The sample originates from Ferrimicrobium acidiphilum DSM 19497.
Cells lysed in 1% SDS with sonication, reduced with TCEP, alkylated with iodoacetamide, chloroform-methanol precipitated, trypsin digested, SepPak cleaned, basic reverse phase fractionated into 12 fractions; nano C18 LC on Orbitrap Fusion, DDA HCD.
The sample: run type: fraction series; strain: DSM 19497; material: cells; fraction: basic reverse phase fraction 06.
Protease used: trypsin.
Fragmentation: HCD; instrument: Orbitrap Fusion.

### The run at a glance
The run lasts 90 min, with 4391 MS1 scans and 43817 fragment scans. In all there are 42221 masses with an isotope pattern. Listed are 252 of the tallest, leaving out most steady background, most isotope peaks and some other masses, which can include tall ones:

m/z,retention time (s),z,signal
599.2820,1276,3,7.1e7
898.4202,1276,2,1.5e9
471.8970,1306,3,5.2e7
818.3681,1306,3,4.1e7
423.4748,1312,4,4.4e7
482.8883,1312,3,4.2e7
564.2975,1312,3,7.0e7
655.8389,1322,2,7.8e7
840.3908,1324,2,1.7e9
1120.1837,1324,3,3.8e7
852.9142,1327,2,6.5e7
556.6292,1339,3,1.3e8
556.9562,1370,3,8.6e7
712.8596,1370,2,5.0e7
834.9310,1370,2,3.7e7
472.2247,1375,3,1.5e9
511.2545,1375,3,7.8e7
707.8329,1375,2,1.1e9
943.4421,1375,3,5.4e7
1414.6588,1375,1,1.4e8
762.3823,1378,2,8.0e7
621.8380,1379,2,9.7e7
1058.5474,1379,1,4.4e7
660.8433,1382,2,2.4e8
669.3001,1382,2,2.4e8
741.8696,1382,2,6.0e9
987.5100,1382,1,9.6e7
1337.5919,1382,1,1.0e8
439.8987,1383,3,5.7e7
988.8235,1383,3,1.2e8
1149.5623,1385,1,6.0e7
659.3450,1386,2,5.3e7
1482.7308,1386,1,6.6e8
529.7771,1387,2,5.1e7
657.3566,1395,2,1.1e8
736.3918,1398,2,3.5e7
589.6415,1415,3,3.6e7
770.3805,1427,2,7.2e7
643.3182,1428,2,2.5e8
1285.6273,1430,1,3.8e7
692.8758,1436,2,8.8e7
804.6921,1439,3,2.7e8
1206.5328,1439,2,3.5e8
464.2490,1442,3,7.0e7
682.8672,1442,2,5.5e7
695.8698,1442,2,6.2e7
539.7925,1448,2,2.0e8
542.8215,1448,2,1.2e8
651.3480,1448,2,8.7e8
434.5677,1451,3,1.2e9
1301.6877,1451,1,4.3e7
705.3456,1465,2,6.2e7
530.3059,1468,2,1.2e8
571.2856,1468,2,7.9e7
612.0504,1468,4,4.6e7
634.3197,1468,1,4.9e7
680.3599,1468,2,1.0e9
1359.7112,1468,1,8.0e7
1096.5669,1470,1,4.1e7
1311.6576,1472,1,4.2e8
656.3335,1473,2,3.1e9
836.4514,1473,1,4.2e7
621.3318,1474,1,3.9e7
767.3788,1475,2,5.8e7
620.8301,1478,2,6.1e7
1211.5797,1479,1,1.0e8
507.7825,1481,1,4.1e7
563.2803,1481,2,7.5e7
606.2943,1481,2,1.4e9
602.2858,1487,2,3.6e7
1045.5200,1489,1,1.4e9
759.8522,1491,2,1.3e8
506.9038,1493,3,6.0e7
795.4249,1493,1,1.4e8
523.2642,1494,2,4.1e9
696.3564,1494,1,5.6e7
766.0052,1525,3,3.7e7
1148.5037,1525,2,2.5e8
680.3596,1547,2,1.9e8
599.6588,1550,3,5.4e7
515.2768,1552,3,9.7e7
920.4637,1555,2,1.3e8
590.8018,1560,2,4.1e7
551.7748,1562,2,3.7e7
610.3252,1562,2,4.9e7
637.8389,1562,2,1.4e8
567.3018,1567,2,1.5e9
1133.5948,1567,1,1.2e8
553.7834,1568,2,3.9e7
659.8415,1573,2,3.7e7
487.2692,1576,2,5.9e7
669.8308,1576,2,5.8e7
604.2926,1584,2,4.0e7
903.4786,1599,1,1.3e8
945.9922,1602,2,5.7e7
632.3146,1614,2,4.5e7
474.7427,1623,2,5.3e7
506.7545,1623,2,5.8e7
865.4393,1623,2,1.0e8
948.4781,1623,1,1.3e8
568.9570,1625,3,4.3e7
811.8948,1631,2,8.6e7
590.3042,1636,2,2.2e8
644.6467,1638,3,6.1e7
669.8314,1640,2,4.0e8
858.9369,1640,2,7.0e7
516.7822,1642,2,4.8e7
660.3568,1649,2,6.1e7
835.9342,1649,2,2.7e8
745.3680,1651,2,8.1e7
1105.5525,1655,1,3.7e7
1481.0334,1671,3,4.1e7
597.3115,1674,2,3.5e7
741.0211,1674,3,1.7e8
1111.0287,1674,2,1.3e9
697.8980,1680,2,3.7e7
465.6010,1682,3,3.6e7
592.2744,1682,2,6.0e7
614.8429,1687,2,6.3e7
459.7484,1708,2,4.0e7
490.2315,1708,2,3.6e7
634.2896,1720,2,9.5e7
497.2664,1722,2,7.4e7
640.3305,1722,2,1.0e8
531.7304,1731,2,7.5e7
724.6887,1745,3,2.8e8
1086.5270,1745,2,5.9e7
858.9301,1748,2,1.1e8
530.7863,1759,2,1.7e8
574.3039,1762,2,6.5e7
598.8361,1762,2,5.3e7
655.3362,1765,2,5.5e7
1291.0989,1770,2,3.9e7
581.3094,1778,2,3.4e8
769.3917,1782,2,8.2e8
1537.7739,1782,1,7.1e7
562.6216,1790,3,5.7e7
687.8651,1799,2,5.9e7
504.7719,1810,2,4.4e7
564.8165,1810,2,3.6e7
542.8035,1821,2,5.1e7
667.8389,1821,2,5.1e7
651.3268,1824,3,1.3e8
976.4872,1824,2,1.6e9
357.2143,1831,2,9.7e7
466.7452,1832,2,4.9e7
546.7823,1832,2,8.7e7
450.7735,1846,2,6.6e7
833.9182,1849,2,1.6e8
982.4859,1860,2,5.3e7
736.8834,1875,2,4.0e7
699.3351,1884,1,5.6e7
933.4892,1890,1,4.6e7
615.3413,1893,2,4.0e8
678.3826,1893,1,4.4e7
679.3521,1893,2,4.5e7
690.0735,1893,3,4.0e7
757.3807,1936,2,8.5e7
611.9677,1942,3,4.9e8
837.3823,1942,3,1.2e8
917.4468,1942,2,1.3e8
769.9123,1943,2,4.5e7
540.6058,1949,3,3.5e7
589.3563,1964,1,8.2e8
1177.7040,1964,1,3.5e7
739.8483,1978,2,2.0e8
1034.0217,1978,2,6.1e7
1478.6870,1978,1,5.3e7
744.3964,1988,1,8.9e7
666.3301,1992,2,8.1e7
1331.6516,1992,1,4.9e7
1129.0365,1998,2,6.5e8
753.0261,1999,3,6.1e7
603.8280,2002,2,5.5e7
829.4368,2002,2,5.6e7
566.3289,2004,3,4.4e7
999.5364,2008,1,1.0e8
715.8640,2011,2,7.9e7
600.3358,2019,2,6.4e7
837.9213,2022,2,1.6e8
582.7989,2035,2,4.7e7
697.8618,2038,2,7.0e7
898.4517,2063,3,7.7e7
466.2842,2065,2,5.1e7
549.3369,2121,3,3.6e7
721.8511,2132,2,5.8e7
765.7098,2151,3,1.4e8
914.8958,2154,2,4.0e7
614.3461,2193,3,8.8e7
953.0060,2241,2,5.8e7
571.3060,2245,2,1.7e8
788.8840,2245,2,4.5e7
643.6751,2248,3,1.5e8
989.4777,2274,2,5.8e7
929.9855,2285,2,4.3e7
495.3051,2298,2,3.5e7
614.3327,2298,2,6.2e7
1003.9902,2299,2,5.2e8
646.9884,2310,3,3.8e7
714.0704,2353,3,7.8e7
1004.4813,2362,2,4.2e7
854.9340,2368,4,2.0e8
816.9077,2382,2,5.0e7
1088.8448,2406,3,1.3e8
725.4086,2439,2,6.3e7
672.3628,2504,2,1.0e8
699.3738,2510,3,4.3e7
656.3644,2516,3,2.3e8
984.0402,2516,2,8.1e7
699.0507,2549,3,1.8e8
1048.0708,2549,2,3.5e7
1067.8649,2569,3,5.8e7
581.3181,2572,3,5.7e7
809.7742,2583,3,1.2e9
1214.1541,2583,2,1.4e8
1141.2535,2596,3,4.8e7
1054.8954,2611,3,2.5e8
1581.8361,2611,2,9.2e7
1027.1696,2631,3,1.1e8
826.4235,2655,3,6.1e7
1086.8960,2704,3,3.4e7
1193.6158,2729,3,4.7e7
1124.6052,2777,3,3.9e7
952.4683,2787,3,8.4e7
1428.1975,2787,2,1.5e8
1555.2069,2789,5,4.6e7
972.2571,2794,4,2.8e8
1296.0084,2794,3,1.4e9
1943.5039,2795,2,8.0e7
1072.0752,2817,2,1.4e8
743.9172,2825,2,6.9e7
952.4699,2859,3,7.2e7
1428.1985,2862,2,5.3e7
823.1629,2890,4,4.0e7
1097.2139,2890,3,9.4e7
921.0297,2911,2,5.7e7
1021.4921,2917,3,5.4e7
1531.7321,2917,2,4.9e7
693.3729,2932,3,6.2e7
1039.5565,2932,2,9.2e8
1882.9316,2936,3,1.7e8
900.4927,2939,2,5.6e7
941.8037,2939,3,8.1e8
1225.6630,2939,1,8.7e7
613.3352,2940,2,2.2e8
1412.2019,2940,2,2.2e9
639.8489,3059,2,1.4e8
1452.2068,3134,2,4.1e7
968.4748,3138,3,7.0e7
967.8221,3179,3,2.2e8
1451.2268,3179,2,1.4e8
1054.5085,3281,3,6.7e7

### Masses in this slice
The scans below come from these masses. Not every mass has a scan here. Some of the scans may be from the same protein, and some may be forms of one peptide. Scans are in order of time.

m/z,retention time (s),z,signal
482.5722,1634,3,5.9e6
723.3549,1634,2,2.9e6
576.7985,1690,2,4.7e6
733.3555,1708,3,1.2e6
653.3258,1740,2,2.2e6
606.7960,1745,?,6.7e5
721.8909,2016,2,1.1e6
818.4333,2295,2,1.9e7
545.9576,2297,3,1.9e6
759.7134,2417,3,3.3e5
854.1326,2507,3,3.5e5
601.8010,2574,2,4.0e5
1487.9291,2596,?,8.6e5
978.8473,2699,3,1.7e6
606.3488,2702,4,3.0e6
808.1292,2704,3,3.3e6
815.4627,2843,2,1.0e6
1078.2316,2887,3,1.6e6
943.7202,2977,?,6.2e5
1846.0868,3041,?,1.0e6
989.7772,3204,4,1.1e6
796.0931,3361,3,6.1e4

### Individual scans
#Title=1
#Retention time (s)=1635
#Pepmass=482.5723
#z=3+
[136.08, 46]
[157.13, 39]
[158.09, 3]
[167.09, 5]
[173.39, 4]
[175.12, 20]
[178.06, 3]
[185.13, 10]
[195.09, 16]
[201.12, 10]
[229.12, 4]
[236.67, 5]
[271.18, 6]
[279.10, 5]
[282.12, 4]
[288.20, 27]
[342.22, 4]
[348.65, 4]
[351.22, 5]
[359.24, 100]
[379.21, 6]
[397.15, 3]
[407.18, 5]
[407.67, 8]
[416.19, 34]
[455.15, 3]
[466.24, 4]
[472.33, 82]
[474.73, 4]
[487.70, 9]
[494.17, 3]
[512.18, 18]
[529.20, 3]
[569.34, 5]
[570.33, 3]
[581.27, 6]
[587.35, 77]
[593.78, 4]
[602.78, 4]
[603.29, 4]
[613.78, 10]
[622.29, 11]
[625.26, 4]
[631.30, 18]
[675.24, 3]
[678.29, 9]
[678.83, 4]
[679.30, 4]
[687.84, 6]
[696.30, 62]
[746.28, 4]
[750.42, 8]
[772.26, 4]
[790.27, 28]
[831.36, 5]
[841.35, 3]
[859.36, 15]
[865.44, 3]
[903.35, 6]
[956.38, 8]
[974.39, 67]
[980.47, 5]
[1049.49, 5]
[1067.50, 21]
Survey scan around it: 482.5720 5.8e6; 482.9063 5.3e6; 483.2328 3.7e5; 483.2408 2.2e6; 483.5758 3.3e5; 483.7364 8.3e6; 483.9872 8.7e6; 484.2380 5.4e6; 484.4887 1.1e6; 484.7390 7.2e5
Peptide candidates:
#1 AIGHSDDYDLALR | 0.99
Protein: Transaldolase (tal, A0A0D8FYC5)
Annotated peaks: 136.08 [Y immonium], 157.13 [a2+], 158.09 [y1-NH3+], 167.09 [int(GH-CO)], 175.12 [y1+], 185.13 [b2+], 195.09 [int(GH)], 201.12 [int(DL-CO)], 229.12 [int(DL)], 236.67 [y4++], 271.18 [y2-NH3+], 279.10 [int(DY)], 282.12 [int(GHS)], 288.20 [y2+], 342.22 [y3-NH3+], 348.65 [b7++], 351.22 [a4+], 359.24 [y3+], 379.21 [b4+], 397.15 [int(GHSD)], 455.15 [int(HSDD)], 466.24 [b5+], 472.33 [y4+], 487.70 [b9++], 569.34 [y5-H2O+], 581.27 [b6+], 587.35 [y5+], 593.78 [y10-H2O++], 602.78 [y10++], 603.29 [y10++ isotope], 622.29 [y11-H2O++], 631.30 [y11++], 678.29 [b7-H2O+], 678.83 [y12-H2O++], 687.84 [y12++], 696.30 [b7+], 750.42 [y6+], 831.36 [a8+], 841.35 [b8-H2O+], 859.36 [b8+], 865.44 [y7+], 956.38 [b9-H2O+], 974.39 [b9+], 980.47 [y8+], 1049.49 [y9-H2O+], 1067.50 [y9+]

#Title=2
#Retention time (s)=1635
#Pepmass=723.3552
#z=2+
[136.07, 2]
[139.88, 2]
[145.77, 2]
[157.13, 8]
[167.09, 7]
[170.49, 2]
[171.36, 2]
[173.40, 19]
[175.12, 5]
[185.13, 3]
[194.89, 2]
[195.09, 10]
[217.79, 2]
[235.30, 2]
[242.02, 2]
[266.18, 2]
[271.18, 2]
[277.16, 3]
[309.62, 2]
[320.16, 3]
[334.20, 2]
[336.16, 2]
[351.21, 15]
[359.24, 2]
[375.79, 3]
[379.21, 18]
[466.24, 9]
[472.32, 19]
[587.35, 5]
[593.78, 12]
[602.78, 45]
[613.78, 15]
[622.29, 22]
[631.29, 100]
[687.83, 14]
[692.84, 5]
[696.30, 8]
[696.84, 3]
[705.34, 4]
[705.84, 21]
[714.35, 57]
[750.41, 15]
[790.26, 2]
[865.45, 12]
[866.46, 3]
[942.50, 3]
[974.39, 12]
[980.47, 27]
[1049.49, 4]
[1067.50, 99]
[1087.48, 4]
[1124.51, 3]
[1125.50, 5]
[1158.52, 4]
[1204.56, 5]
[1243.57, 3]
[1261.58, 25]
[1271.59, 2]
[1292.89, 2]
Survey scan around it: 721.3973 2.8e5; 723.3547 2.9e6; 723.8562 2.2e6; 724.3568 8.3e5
Same neutral mass as scan 1, in a different charge state and at about the same time. The peaks in common include that scan's y5+, y6+, y7+, y8+, y9+, y10++, y11++ and y12++.
Peptide candidates:
#1 AIGHSDDYDLALR | 0.99
Protein: Transaldolase (tal, A0A0D8FYC5)
Annotated peaks: 136.07 [Y immonium], 157.13 [a2+], 167.09 [int(GH-CO)], 175.12 [y1+], 185.13 [b2+], 195.09 [int(GH)], 271.18 [y2-NH3+], 351.21 [a4+], 359.24 [y3+], 379.21 [b4+], 466.24 [b5+], 472.32 [y4+], 587.35 [y5+], 593.78 [y10-H2O++], 602.78 [y10++], 622.29 [y11-H2O++], 631.29 [y11++], 687.83 [y12++], 696.30 [b7+], 714.35 [parent-H2O++], 750.41 [y6+], 865.45 [y7+], 974.39 [b9+], 980.47 [y8+], 1049.49 [y9-H2O+], 1067.50 [y9+], 1087.48 [b10+], 1158.52 [b11+], 1204.56 [y10+], 1243.57 [y11-H2O+], 1261.58 [y11+], 1271.59 [b12+]

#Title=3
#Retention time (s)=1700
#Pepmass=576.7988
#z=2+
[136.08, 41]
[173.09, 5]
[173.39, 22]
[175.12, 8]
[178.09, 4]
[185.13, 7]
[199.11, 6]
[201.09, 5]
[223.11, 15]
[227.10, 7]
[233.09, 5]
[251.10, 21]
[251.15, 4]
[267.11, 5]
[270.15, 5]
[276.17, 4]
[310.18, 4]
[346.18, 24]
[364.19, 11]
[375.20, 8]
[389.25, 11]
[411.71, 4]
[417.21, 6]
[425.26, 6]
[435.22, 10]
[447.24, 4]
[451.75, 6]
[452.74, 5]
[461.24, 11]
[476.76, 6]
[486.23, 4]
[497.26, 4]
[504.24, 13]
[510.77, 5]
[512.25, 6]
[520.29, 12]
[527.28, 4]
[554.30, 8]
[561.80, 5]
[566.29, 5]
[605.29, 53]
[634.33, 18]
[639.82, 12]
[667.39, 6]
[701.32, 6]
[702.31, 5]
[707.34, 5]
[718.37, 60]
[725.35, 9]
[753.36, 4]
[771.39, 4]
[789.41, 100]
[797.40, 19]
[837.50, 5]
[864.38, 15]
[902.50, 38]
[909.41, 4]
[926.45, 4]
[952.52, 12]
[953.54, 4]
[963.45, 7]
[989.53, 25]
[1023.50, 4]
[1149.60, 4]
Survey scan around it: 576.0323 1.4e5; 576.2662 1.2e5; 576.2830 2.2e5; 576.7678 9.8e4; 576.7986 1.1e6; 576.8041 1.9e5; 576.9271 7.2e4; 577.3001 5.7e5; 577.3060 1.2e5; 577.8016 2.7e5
Peptide candidates:
#1 YSIALTEAER | 0.99
Protein: Thymidylate synthase ThyX (thyX, A0A0D8FYU4)
Annotated peaks: 136.08 [Y immonium], 173.09 [int(EA-CO)], 175.12 [y1+], 185.13 [int(IA)], 201.09 [int(EA)], 223.11 [a2+], 233.09 [b2-H2O+], 251.10 [b2+], 346.18 [b3-H2O+], 364.19 [b3+], 375.20 [y3+], 417.21 [b4-H2O+], 435.22 [b4+], 451.75 [y8++], 486.23 [y4-H2O+], 504.24 [y4+], 605.29 [y5+], 718.37 [y6+], 771.39 [y7-H2O+], 789.41 [y7+], 902.50 [y8+], 989.53 [y9+]

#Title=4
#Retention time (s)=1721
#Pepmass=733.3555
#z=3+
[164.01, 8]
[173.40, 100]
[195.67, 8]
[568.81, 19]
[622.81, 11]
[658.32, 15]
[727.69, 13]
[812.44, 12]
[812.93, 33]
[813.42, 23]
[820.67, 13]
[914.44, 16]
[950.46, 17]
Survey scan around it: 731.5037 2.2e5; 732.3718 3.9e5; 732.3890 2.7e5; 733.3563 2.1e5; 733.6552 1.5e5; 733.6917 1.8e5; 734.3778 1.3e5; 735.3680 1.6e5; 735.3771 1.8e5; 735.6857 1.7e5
Peptide candidates:
#1 QAVDC[Carbamidomethyl]PVLAGATTN[Deamidated]DTAHSLR | 0.80
#2 something else | 0.20
Protein: 4-hydroxy-tetrahydrodipicolinate synthase (dapA1, A0A0D8FWS0), if the peptide is right
Annotated peaks: 622.81 [y12++], 658.32 [y13++], 727.69 [parent-NH3+++], 812.93 [y16++], 914.44 [y8+], 950.46 [y18++]

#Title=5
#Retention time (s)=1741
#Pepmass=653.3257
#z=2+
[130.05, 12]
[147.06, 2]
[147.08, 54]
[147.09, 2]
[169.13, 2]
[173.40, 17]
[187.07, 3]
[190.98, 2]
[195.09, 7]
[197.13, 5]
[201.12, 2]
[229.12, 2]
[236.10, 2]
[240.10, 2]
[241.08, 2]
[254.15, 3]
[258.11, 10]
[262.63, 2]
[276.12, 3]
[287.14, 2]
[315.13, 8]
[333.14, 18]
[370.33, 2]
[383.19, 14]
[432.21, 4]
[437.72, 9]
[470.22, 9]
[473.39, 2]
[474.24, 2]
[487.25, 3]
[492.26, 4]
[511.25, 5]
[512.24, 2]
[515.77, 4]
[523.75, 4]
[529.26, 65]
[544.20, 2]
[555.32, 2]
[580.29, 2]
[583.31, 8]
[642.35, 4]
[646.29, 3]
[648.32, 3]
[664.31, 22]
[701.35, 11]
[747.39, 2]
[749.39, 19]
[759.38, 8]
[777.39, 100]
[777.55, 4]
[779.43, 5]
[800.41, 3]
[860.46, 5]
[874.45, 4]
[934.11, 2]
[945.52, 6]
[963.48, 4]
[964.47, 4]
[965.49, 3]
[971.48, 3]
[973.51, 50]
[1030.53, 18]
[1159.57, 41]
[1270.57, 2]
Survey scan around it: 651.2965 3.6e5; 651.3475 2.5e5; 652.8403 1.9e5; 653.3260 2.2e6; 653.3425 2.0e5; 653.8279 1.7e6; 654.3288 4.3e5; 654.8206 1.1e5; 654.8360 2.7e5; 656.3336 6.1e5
Peptide candidates:
#1 GHPSLGDIPVGEQ | 0.99
Protein: 2-oxoisovalerate dehydrogenase subunit alpha (bkdA, A0A0D8FVA3)
Annotated peaks: 130.05 [y1-NH3+], 147.08 [y1+], 169.13 [int(PV-CO)], 187.07 [int(GE)], 195.09 [b2+], 197.13 [int(PV)], 201.12 [int(SL)], 229.12 [int(DI)], 254.15 [int(PVG)], 258.11 [y2-H2O+], 276.12 [y2+], 315.13 [y3-H2O+], 333.14 [y3+], 383.19 [int(GDIP)], 432.21 [y4+], 437.72 [b9++], 470.22 [int(PSLGD)], 474.24 [b5-H2O+], 487.25 [b10++], 492.26 [b5+], 511.25 [y5-H2O+], 512.24 [y5-NH3+], 515.77 [b11++], 529.26 [y5+], 580.29 [b12++], 583.31 [int(PSLGDI)], 642.35 [y6+], 646.29 [b7-H2O+], 664.31 [b7+], 749.39 [a8+], 759.38 [b8-H2O+], 777.39 [b8+], 874.45 [b9+], 945.52 [a10+], 973.51 [b10+], 1030.53 [b11+], 1159.57 [b12+]

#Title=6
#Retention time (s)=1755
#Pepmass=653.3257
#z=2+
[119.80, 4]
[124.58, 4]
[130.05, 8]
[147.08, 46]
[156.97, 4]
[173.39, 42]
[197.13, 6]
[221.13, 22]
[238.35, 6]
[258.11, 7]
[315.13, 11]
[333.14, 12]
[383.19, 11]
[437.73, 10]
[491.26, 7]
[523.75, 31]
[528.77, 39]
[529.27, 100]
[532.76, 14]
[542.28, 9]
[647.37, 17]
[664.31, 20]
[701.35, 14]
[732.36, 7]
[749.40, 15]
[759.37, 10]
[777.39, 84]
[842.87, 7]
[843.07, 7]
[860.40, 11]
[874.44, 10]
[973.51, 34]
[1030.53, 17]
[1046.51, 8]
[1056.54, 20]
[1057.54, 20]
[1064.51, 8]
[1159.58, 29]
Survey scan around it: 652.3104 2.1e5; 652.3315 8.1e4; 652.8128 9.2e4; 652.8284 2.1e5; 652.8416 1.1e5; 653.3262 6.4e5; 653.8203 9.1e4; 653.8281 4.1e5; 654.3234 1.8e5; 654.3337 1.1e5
The same precursor as scan 5 and at about the same time. Recurring here: scan 5's b9+, b9++, b10+, b11+, b12+, y1+, y3+ and y5+.
Peptide candidates:
#1 GHPSLGDIPVGEQ | 0.99
Protein: 2-oxoisovalerate dehydrogenase subunit alpha (bkdA, A0A0D8FVA3)
Annotated peaks: 130.05 [y1-NH3+], 147.08 [y1+], 197.13 [int(PV)], 258.11 [y2-H2O+], 315.13 [y3-H2O+], 333.14 [y3+], 383.19 [int(GDIP)], 437.73 [b9++], 529.27 [y5+], 664.31 [b7+], 749.40 [a8+], 759.37 [b8-H2O+], 777.39 [b8+], 874.44 [b9+], 973.51 [b10+], 1030.53 [b11+], 1159.58 [b12+]

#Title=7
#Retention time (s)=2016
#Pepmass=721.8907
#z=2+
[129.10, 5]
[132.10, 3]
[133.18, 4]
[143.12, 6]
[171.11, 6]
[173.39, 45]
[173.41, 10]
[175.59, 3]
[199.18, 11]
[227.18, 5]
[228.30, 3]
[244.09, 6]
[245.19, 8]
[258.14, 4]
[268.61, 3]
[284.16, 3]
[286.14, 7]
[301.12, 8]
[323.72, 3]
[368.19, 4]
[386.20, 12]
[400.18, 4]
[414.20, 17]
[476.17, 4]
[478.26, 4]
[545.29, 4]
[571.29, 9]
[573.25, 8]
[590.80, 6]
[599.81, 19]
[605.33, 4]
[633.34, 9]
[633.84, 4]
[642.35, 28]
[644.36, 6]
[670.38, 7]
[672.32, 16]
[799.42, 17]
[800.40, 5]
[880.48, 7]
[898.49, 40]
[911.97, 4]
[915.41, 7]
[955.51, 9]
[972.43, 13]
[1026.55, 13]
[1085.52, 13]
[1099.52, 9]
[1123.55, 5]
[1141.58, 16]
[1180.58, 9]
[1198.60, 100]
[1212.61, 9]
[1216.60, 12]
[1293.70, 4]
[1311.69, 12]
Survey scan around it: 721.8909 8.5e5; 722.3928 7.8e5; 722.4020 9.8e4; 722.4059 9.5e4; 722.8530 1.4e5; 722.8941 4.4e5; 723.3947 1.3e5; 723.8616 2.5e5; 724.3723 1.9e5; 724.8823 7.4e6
Peptide candidates:
#1 LIKDAEEVGADGIL | 0.99
Protein: 4-hydroxy-tetrahydrodipicolinate synthase (dapA1, A0A0D8FWS0)
Annotated peaks: 132.10 [y1+], 143.12 [int(GI-CO)], 171.11 [int(GI)], 199.18 [a2+], 227.18 [b2+], 244.09 [int(GAD)], 245.19 [y2+], 286.14 [int(EVG)], 301.12 [int(GADG)], 478.26 [b9++], 545.29 [y6+], 571.29 [b11++], 590.80 [b12-H2O++], 599.81 [b12++], 644.36 [y7+], 670.38 [b6+], 799.42 [b7+], 880.48 [b8-H2O+], 898.49 [b8+], 955.51 [b9+], 1026.55 [b10+], 1141.58 [b11+], 1180.58 [b12-H2O+], 1198.60 [b12+], 1216.60 [y12+], 1311.69 [b13+]

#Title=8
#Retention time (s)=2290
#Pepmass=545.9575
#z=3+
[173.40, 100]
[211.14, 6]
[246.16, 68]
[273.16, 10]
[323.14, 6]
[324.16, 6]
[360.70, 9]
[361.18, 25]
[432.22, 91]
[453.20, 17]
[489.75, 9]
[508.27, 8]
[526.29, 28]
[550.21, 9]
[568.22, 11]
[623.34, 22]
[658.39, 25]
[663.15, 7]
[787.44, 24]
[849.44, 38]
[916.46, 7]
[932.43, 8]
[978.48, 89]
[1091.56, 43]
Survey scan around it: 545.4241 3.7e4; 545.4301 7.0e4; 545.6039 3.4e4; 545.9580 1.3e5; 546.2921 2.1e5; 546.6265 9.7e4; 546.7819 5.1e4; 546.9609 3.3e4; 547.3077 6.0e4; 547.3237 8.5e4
Peptide candidates:
#1 SPLIDPPEELIADAR | 0.98
Protein: 4-hydroxy-tetrahydrodipicolinate synthase (dapA1, A0A0D8FWS0)
Annotated peaks: 211.14 [int(PL)], 246.16 [y2+], 273.16 [y5++], 324.16 [int(PPE)], 361.18 [y3+], 432.22 [y4+], 453.20 [int(PPEE)], 526.29 [b5+], 623.34 [b6+], 658.39 [y6+], 787.44 [y7+], 849.44 [b8+], 978.48 [b9+], 1091.56 [b10+]

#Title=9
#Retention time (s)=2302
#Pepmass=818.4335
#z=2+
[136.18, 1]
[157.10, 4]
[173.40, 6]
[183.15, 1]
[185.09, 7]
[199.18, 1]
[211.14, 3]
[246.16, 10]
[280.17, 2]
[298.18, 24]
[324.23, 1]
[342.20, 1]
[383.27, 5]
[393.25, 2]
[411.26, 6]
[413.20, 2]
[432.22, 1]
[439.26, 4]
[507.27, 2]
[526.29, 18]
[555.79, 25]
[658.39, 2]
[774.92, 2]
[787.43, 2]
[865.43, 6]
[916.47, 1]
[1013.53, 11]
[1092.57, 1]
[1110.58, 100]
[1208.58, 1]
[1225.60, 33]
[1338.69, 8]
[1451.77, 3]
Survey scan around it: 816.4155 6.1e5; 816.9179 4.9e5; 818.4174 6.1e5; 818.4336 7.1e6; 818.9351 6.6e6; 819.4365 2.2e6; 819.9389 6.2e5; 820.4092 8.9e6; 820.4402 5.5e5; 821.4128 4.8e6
Same neutral mass as scan 8, in a different charge state and at about the same time. The peaks in common include that scan's b5+, y2+, y4+, y6+ and y7+.
Peptide candidates:
#1 SPLIDPPEELIADAR | 0.99
Protein: 4-hydroxy-tetrahydrodipicolinate synthase (dapA1, A0A0D8FWS0)
Annotated peaks: 157.10 [a2+], 183.15 [int(PL-CO)], 185.09 [b2+], 211.14 [int(PL)], 246.16 [y2+], 280.17 [b3-H2O+], 298.18 [b3+], 324.23 [int(PLI)], 342.20 [int(LID)], 383.27 [a4+], 393.25 [b4-H2O+], 411.26 [b4+], 432.22 [y4+], 439.26 [int(PLID)], 507.27 [y9++], 526.29 [b5+], 555.79 [y10++], 658.39 [y6+], 774.92 [y14++], 787.43 [y7+], 916.47 [y8+], 1013.53 [y9+], 1092.57 [y10-H2O+], 1110.58 [y10+], 1208.58 [y11-NH3+], 1225.60 [y11+], 1338.69 [y12+], 1451.77 [y13+]

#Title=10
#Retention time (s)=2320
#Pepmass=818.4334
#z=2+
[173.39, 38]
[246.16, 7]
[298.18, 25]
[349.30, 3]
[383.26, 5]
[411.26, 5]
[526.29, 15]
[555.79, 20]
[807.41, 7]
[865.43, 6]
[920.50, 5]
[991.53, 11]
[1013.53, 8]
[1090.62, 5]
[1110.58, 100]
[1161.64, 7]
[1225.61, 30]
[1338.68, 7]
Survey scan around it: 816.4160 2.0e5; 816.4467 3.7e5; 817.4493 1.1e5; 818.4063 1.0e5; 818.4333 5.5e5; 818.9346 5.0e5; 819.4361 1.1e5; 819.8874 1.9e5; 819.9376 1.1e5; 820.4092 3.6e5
Same precursor as scan 9 and at about the same time. The peaks in common include that scan's b4+, b5+, y2+, y9+, y10+, y10++, y11+ and y12+.
Peptide candidates:
#1 SPLIDPPEELIADAR | 0.90
Protein: 4-hydroxy-tetrahydrodipicolinate synthase (dapA1, A0A0D8FWS0)
Annotated peaks: 246.16 [y2+], 298.18 [b3+], 383.26 [a4+], 411.26 [b4+], 526.29 [b5+], 555.79 [y10++], 1013.53 [y9+], 1110.58 [y10+], 1225.61 [y11+], 1338.68 [y12+]
Likely interfering peptide: GAFAQAVALYVANGQR (2+, m/z 818.43): 807.41 [y7+], 920.50 [y8+], 991.53 [y9+], 1161.64 [y11+]

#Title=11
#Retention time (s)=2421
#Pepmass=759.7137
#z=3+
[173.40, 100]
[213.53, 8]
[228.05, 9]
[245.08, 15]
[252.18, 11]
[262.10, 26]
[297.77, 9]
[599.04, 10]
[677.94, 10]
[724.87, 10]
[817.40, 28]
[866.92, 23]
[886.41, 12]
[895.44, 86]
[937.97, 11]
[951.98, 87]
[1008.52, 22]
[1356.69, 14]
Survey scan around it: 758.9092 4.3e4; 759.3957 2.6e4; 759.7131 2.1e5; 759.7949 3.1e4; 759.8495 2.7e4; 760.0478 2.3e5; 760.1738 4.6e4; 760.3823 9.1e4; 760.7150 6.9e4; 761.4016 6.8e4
Peptide candidates:
#1 KLYDELRDN[Deamidated]LADEGVGLINE | 0.70
#2 something else | 0.30
Protein: 4-hydroxy-tetrahydrodipicolinate synthase (dapA1, A0A0D8FWS0), if the peptide is right
Annotated peaks: 245.08 [y2-NH3+], 262.10 [y2+], 817.40 [b14++], 866.92 [b15++], 895.44 [b16++], 951.98 [b17++], 1008.52 [b18++]

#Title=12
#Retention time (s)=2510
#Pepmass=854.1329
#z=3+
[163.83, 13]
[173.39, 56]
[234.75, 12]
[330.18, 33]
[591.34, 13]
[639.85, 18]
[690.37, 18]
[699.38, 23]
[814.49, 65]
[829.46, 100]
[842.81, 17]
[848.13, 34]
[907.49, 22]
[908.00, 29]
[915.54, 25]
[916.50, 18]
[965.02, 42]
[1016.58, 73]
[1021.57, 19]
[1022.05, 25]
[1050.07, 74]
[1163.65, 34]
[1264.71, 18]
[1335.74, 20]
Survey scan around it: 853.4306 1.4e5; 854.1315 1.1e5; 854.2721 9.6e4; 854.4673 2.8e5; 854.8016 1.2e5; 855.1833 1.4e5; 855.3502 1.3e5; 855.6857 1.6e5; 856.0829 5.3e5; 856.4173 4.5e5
Peptide candidates:
#1 QLGGMKPIIGTEATFTTPWLTAVK | 0.90
Protein: Receptor family ligand binding region (FEAC_17160, A0A0D8FU55)
Annotated peaks: 639.85 [b13-H2O++], 690.37 [b14-H2O++], 699.38 [b14++], 814.49 [y7+], 848.13 [parent-H2O+++], 915.54 [y8+], 916.50 [y17-NH3++], 965.02 [y18-NH3++], 1016.58 [y9+], 1163.65 [y10+], 1264.71 [y11+], 1335.74 [y12+]

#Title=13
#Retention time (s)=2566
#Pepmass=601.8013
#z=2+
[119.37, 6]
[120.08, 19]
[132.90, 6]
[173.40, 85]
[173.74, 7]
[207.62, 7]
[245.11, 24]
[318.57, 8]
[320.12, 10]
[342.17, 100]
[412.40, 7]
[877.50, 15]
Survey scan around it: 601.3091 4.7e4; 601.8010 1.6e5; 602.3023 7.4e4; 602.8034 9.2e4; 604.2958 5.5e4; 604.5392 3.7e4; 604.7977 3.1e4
Peptide candidates:
#1 DGFISIEVPPE | 0.75
#2 something else | 0.25
Protein: Transaldolase (tal, A0A0D8FYC5), if the peptide is right
Annotated peaks: 120.08 [F immonium], 245.11 [y2+], 320.12 [b3+], 342.17 [y3+]

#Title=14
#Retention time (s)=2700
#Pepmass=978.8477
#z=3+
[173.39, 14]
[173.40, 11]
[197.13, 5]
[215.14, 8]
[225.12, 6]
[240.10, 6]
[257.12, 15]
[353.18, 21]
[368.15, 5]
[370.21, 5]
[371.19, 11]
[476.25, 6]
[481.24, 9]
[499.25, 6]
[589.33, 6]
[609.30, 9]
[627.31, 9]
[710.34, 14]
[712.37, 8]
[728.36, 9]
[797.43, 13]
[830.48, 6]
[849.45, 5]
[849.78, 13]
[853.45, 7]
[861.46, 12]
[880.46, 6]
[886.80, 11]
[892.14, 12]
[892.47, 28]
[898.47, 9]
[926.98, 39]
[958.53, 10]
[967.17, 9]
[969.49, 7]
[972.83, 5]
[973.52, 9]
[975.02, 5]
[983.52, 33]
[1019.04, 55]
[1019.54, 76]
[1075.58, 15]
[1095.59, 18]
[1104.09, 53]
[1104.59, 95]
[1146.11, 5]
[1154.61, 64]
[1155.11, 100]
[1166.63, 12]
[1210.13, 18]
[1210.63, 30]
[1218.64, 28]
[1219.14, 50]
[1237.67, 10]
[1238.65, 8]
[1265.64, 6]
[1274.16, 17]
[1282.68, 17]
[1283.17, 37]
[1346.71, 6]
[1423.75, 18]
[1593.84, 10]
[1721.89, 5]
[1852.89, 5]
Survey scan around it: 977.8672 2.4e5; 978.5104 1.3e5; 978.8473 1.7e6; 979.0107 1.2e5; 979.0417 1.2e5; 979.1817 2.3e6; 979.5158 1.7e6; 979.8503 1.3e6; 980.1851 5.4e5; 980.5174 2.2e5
Peptide candidates:
#1 ELQQQTGLAIMQGIWAAHQQILATER | 0.99
Protein: Transaldolase (tal, A0A0D8FYC5)
Annotated peaks: 215.14 [a2+], 225.12 [b2-H2O+], 257.12 [int(QQ)], 353.18 [b3-H2O+], 370.21 [int(LQQ)], 371.19 [b3+], 476.25 [y4+], 481.24 [b4-H2O+], 499.25 [b4+], 589.33 [y5+], 609.30 [b5-H2O+], 627.31 [b5+], 710.34 [b6-H2O+], 712.37 [y12++], 728.36 [b6+], 797.43 [y14++], 830.48 [y7+], 861.46 [y15++], 880.46 [b8-H2O+], 898.47 [b8+], 926.98 [y16++], 958.53 [y8+], 969.49 [b9+], 972.83 [parent-H2O+++], 975.02 [y17-NH3++], 983.52 [y17++], 1019.04 [y18++], 1019.54 [y18++ isotope], 1075.58 [y19++], 1095.59 [y9+], 1104.09 [y20++], 1104.59 [y20++ isotope], 1146.11 [y21-NH3++], 1154.61 [y21++], 1155.11 [y21++ isotope], 1166.63 [y10+], 1210.13 [y22-NH3++], 1210.63 [y22-NH3++ isotope], 1218.64 [y22++], 1219.14 [y22++ isotope], 1237.67 [y11+], 1265.64 [b23++], 1274.16 [y23-NH3++], 1282.68 [y23++], 1283.17 [y23++ isotope], 1346.71 [y24++], 1423.75 [y12+], 1593.84 [y14+], 1721.89 [y15+]

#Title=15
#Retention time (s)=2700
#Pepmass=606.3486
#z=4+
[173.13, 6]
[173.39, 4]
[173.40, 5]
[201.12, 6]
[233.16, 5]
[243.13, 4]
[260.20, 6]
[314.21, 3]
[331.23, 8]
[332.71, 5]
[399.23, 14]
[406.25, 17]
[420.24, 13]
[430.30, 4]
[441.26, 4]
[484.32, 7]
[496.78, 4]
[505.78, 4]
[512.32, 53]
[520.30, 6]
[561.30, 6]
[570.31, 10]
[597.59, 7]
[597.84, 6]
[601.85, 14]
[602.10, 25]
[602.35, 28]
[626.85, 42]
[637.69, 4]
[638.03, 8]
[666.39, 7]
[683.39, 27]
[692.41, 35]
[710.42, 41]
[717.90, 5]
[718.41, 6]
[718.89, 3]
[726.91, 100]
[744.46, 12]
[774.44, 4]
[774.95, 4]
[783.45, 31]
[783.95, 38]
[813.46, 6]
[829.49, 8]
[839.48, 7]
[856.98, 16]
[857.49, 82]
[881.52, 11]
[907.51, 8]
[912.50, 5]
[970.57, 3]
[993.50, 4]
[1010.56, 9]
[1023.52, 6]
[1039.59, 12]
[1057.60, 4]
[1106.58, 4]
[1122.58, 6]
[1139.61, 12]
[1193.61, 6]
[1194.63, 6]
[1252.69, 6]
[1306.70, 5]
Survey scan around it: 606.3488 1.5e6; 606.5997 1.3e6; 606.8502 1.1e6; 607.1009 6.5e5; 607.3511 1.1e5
Peptide candidates:
#1 RIEIPTFLSLLEEHSNIVAIK | 0.99
Protein: 4-hydroxy-tetrahydrodipicolinate synthase (dapA1, A0A0D8FWS0)
Annotated peaks: 173.13 [int(LS-CO)], 201.12 [int(LS)], 243.13 [int(IE)], 260.20 [y2+], 314.21 [y3-NH3+], 331.23 [y3+], 399.23 [b3+], 420.24 [b7-H2O++], 430.30 [y4+], 441.26 [y8++], 484.32 [a4+], 496.78 [y9-H2O++], 505.78 [y9++], 512.32 [b4+], 520.30 [b9-H2O++], 561.30 [y10-H2O++], 570.31 [y10++], 601.85 [parent-H2O++++], 602.10 [parent-NH3++++], 602.35 [parent-NH3++++ isotope], 626.85 [y11++], 637.69 [y17+++], 638.03 [y17+++ isotope], 683.39 [y12++], 692.41 [b6-H2O+], 710.42 [b6+], 717.90 [y13-H2O++], 718.41 [y19+++], 726.91 [y13++], 744.46 [y7+], 774.44 [y14-H2O++], 774.95 [y14-H2O++ isotope], 783.45 [y14++], 783.95 [y14++ isotope], 829.49 [a7+], 839.48 [b7-H2O+], 856.98 [y15++], 857.49 [b7+], 881.52 [y8+], 907.51 [y16++], 970.57 [b8+], 1010.56 [y9+], 1039.59 [b9-H2O+], 1057.60 [b9+], 1122.58 [y10-NH3+], 1139.61 [y10+], 1252.69 [y11+]

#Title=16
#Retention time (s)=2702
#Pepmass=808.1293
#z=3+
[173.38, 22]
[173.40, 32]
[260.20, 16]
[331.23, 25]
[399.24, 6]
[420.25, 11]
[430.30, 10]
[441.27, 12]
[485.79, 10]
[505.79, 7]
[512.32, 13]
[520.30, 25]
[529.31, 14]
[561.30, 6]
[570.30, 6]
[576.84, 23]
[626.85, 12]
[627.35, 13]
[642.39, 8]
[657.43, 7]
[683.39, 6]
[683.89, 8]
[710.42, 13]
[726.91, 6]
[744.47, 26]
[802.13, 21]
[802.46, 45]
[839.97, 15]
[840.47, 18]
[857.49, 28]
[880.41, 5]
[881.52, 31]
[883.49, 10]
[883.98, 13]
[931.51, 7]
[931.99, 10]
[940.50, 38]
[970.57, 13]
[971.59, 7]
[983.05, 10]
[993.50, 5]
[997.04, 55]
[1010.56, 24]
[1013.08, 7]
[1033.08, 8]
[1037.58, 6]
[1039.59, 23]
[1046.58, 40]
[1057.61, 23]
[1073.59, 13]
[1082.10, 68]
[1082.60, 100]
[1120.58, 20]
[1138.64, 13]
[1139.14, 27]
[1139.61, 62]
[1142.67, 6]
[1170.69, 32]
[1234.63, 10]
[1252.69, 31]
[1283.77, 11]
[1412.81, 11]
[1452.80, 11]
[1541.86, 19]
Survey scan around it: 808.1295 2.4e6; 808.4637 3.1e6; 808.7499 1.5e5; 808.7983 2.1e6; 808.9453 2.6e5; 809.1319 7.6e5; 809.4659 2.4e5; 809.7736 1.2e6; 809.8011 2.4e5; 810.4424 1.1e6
Same neutral mass as scan 15, in a different charge state and at about the same time. Recurring here: that scan's y9+, y9++, y10+, y10++, y11+, y11++, y12++ and y13++.
Peptide candidates:
#1 RIEIPTFLSLLEEHSNIVAIK | 0.99
Protein: 4-hydroxy-tetrahydrodipicolinate synthase (dapA1, A0A0D8FWS0)
Annotated peaks: 260.20 [y2+], 331.23 [y3+], 399.24 [b3+], 420.25 [b7-H2O++], 430.30 [y4+], 441.27 [y8++], 485.79 [b8++], 505.79 [y9++], 512.32 [b4+], 520.30 [b9-H2O++], 529.31 [b9++], 561.30 [y10-H2O++], 570.30 [y10++], 576.84 [b10-H2O++], 626.85 [y11++], 627.35 [y11++ isotope], 642.39 [b11++], 657.43 [y6+], 683.39 [y12++], 683.89 [y12++ isotope], 710.42 [b6+], 726.91 [y13++], 744.47 [y7+], 802.13 [parent-H2O+++], 802.46 [parent-NH3+++], 839.97 [b14++], 840.47 [b7-NH3+], 857.49 [b7+], 881.52 [y8+], 883.49 [b15++], 883.98 [b15++ isotope], 931.51 [b16-H2O++], 931.99 [b16-NH3++], 940.50 [b16++], 970.57 [b8+], 997.04 [b17++], 1010.56 [y9+], 1037.58 [b18-H2O++], 1039.59 [b9-H2O+], 1046.58 [b18++], 1057.61 [b9+], 1073.59 [b19-NH3++], 1082.10 [b19++], 1082.60 [b19++ isotope], 1138.64 [b20++], 1139.14 [b20++ isotope], 1139.61 [y10+], 1170.69 [b10+], 1252.69 [y11+], 1283.77 [b11+], 1412.81 [b12+], 1452.80 [y13+], 1541.86 [b13+]

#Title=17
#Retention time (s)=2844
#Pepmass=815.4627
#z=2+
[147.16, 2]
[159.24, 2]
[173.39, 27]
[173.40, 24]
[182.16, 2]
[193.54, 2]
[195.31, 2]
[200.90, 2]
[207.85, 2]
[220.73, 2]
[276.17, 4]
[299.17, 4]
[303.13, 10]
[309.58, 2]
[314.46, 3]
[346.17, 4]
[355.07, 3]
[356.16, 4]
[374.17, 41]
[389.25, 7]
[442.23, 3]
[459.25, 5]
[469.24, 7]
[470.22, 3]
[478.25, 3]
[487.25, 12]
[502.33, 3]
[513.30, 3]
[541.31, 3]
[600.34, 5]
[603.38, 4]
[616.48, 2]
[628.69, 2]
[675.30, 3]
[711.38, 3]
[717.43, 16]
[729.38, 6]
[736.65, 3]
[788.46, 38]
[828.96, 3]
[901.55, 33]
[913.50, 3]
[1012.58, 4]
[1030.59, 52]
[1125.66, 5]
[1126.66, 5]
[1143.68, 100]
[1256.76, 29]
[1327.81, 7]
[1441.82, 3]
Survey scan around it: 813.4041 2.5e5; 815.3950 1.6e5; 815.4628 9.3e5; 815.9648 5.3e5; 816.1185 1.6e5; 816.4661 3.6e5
Peptide candidates:
#1 STNAILELANTLITR | 0.99
Protein: ATP-dependent DNA helicase UvrD1 (pcrA, A0A0D8FX22)
Annotated peaks: 276.17 [y2+], 299.17 [int(NAI)], 303.13 [b3+], 346.17 [a4+], 356.16 [b4-H2O+], 374.17 [b4+], 389.25 [y3+], 459.25 [a5+], 469.24 [b5-H2O+], 470.22 [b5-NH3+], 487.25 [b5+], 502.33 [y4+], 600.34 [b6+], 603.38 [y5+], 717.43 [y6+], 729.38 [b7+], 788.46 [y7+], 901.55 [y8+], 913.50 [b9+], 1012.58 [y9-H2O+], 1030.59 [y9+], 1125.66 [y10-H2O+], 1126.66 [y10-NH3+], 1143.68 [y10+], 1256.76 [y11+], 1327.81 [y12+]

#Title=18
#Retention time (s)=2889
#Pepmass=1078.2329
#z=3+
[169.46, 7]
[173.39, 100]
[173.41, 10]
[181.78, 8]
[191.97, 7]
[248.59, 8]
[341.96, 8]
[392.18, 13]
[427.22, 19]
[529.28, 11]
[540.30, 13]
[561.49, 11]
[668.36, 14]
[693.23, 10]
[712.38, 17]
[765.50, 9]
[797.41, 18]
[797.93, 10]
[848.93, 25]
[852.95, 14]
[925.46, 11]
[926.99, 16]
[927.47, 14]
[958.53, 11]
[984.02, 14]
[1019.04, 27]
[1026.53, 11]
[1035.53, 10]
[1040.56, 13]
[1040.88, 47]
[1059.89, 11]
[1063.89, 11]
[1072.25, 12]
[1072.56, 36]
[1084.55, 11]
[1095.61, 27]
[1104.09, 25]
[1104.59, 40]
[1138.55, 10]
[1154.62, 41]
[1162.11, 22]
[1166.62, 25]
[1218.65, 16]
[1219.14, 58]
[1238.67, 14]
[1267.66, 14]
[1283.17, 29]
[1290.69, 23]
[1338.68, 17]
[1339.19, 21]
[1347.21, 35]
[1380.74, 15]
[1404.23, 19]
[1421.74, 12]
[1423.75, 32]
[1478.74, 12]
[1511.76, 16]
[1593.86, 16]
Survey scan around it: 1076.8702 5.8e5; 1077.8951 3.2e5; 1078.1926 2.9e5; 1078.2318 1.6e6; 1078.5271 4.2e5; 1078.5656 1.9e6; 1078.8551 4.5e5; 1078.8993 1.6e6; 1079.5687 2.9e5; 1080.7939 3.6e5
Compared with scan 14, the neutral mass is about 298.16 Da heavier. The peaks in common include that scan's y12+, y12++, y14+, y16++, y18++, y20++, y21++ and y22++. Shifted by that mass: scan 14's b4+ to 797.41 (b7+ here), b5+ to 925.46 (b8+ here), b6+ to 1026.53 (b9+ here), b9+ to 1267.66 (b12+ here).
Peptide candidates:
#1 LPSELQQ[Deamidated]QTGLAIMQGIWAAHQQILATER | 0.75
#2 LPSELQQQ[Deamidated]TGLAIMQGIWAAHQQILATER | 0.20
Same sequence; the site is what is uncertain.
Protein: Transaldolase (tal, A0A0D8FYC5)
Annotated peaks (best match): 427.22 [b4+], 540.30 [b5+], 668.36 [b6+], 712.38 [y12++], 797.41 [b7+], 852.95 [y15-NH3++], 925.46 [b8+], 926.99 [y16++], 958.53 [y8+], 1019.04 [y18++], 1026.53 [b9+], 1072.56 [parent-NH3+++], 1095.61 [y9+], 1104.09 [y20++], 1104.59 [y20++ isotope], 1154.62 [y21++], 1166.62 [y10+], 1218.65 [y22++], 1267.66 [b12+], 1283.17 [y23++], 1338.68 [y24-NH3++], 1347.21 [y24++], 1380.74 [b13+], 1423.75 [y12+], 1511.76 [b14+], 1593.86 [y14+]

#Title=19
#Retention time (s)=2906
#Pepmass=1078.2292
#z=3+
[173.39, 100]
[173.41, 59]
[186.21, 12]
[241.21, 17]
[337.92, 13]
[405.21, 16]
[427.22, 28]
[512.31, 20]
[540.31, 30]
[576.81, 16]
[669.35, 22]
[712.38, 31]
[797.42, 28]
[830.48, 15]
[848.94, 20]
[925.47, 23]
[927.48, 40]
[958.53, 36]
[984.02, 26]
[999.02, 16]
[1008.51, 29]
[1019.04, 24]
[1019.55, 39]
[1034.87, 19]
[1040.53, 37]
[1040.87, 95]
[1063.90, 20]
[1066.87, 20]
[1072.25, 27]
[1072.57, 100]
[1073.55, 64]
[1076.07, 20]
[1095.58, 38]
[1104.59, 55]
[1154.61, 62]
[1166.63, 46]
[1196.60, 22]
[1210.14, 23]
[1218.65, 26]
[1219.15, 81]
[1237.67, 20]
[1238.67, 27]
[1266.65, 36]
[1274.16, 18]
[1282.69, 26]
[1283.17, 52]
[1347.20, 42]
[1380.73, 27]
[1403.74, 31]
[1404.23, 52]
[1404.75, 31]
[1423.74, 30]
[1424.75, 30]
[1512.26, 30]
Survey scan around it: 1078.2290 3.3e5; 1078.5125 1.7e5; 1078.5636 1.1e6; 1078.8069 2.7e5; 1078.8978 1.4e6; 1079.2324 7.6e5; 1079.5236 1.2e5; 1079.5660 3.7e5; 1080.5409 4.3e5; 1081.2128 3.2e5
Relative to scan 14, the neutral mass is about 298.14 Da heavier. Shared peaks include that scan's y7+, y8+, y9+, y10+, y11+, y12+, y12++ and y14++. Moved by the same mass, divided by the ion's charge: that scan's y16++ to 1076.07 (y19++ here).
Peptide candidates:
#1 LPSELQQQTGLAIMQ[Deamidated]GIWAAHQQILATER | 0.90
Protein: Transaldolase (tal, A0A0D8FYC5)
Annotated peaks: 405.21 [y3+], 427.22 [b4+], 512.31 [a5+], 540.31 [b5+], 712.38 [y12++], 797.42 [y14++], 830.48 [y7+], 927.48 [y16++], 958.53 [y8+], 984.02 [y17++], 1008.51 [b9-NH3+], 1019.55 [y18++], 1072.25 [parent-H2O+++], 1072.57 [parent-NH3+++], 1076.07 [y19++], 1095.58 [y9+], 1104.59 [y20++], 1166.63 [y10+], 1210.14 [y22-H2O++], 1219.15 [y22++], 1237.67 [y11+], 1238.67 [y11+ isotope], 1266.65 [b12+], 1274.16 [y23-H2O++], 1283.17 [y23++], 1347.20 [y24++], 1403.74 [y25++], 1423.74 [y12+], 1424.75 [y12+ isotope]

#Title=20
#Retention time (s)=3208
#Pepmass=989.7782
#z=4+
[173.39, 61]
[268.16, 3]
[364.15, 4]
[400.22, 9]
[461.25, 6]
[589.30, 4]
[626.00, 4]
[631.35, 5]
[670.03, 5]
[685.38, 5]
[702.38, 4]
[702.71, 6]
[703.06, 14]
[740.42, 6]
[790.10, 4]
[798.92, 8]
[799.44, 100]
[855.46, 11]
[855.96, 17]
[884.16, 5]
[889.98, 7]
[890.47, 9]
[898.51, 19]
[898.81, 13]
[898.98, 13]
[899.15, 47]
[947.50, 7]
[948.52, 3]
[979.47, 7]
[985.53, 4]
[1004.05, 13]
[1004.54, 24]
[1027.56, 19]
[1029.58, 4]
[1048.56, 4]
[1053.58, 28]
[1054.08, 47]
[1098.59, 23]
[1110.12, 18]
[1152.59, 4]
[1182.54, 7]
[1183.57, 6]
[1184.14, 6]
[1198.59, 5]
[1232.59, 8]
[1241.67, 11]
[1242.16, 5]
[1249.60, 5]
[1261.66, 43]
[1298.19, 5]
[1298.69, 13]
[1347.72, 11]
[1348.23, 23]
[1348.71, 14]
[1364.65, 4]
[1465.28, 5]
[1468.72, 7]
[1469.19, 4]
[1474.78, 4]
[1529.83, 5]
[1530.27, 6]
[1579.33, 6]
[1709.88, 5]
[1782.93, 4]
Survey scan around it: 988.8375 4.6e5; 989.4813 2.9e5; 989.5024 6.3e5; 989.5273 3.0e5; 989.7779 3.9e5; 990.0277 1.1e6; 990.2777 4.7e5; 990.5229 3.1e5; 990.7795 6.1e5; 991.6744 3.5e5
Peptide candidates:
#1 KVEEILATFHEALDISPLVLFDNVYAEVPAGLASQR as its M+1 isotope | 0.90
Protein: 2-oxoisovalerate dehydrogenase subunit alpha (bkdA, A0A0D8FVA3)
Annotated peaks: 268.16 [int(VPA)], 364.15 [int(YAE)], 400.22 [y8++], 461.25 [y4+], 631.35 [y6+], 702.38 [y7+], 702.71 [b19+++], 740.42 [b20+++], 798.92 [b14++], 799.44 [y8+], 855.46 [b15++], 855.96 [b15++ isotope], 889.98 [b16-H2O++], 890.47 [b16-NH3++], 898.51 [y9+], 898.81 [b24+++], 898.98 [b16++], 899.15 [b24+++ isotope], 947.50 [b17++], 1004.05 [b18++], 1004.54 [b18++ isotope], 1027.56 [y10+], 1053.58 [b19++], 1054.08 [b19++ isotope], 1098.59 [y11+], 1110.12 [b20++], 1261.66 [y12+], 1298.19 [b23++], 1298.69 [b23++ isotope], 1347.72 [b24++], 1474.78 [y14+], 1709.88 [b15+]

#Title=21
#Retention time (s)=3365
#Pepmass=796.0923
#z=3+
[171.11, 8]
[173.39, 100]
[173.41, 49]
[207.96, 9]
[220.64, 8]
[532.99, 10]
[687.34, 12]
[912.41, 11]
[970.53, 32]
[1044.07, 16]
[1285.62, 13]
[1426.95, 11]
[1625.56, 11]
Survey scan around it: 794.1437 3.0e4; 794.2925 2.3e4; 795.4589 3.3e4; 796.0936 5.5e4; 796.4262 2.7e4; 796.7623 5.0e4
Peptide candidates:
#1 GLEFPIVFVVGLEEGIFPHMR | 0.90
Protein: ATP-dependent DNA helicase UvrD1 (pcrA, A0A0D8FX22)
Annotated peaks: 171.11 [b2+], 687.34 [y5+], 970.53 [y17++], 1044.07 [y18++]

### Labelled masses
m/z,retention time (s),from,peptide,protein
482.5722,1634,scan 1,AIGHSDDYDLALR,tal
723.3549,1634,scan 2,AIGHSDDYDLALR,tal
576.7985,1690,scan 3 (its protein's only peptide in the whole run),YSIALTEAER,thyX (rests on one peptide)
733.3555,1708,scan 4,QAVDC[Carbamidomethyl]PVLAGATTN[Deamidated]DTAHSLR (uncertain),"dapA1, if the peptide is right"
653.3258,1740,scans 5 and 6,GHPSLGDIPVGEQ,bkdA
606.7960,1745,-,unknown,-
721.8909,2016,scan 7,LIKDAEEVGADGIL,dapA1
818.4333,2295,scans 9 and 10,SPLIDPPEELIADAR,dapA1
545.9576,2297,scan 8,SPLIDPPEELIADAR,dapA1
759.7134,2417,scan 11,KLYDELRDN[Deamidated]LADEGVGLINE (uncertain),"dapA1, if the peptide is right"
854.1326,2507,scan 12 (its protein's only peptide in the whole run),QLGGMKPIIGTEATFTTPWLTAVK,Receptor family ligand binding region (A0A0D8FU55) (rests on one peptide)
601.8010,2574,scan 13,DGFISIEVPPE (uncertain),"tal, if the peptide is right"
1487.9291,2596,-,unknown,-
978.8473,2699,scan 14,ELQQQTGLAIMQGIWAAHQQILATER,tal
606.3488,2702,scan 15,RIEIPTFLSLLEEHSNIVAIK,dapA1
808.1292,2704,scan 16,RIEIPTFLSLLEEHSNIVAIK,dapA1
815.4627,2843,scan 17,STNAILELANTLITR,pcrA
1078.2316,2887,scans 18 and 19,LPSELQQQTGLAIMQ[Deamidated]GIWAAHQQILATER,tal
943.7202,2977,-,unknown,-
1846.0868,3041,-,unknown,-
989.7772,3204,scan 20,KVEEILATFHEALDISPLVLFDNVYAEVPAGLASQR as its M+1 isotope,bkdA
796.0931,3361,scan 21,GLEFPIVFVVGLEEGIFPHMR,pcrA

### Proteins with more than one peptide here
- Scans 1, 2, 14, 18 and 19: 3 peptides of Transaldolase (tal, A0A0D8FYC5). These scans cover residues 51-63 and 214-242 of its 357 residues. Scan 13 may belong here too.
- Scans 5, 6 and 20: 2 peptides of 2-oxoisovalerate dehydrogenase subunit alpha (bkdA, A0A0D8FVA3). These scans cover residues 110-122 and 309-344 of its 356 residues.
- Scans 7, 8, 9, 10, 15 and 16: 3 peptides of 4-hydroxy-tetrahydrodipicolinate synthase (dapA1, A0A0D8FWS0). These scans cover residues 89-102, 143-163 and 272-286 of its 306 residues. Scans 4 and 11 may belong here too.
- Scans 17 and 21: 2 peptides of ATP-dependent DNA helicase UvrD1 (pcrA, A0A0D8FX22). These scans cover residues 288-302 and 559-579 of its 713 residues.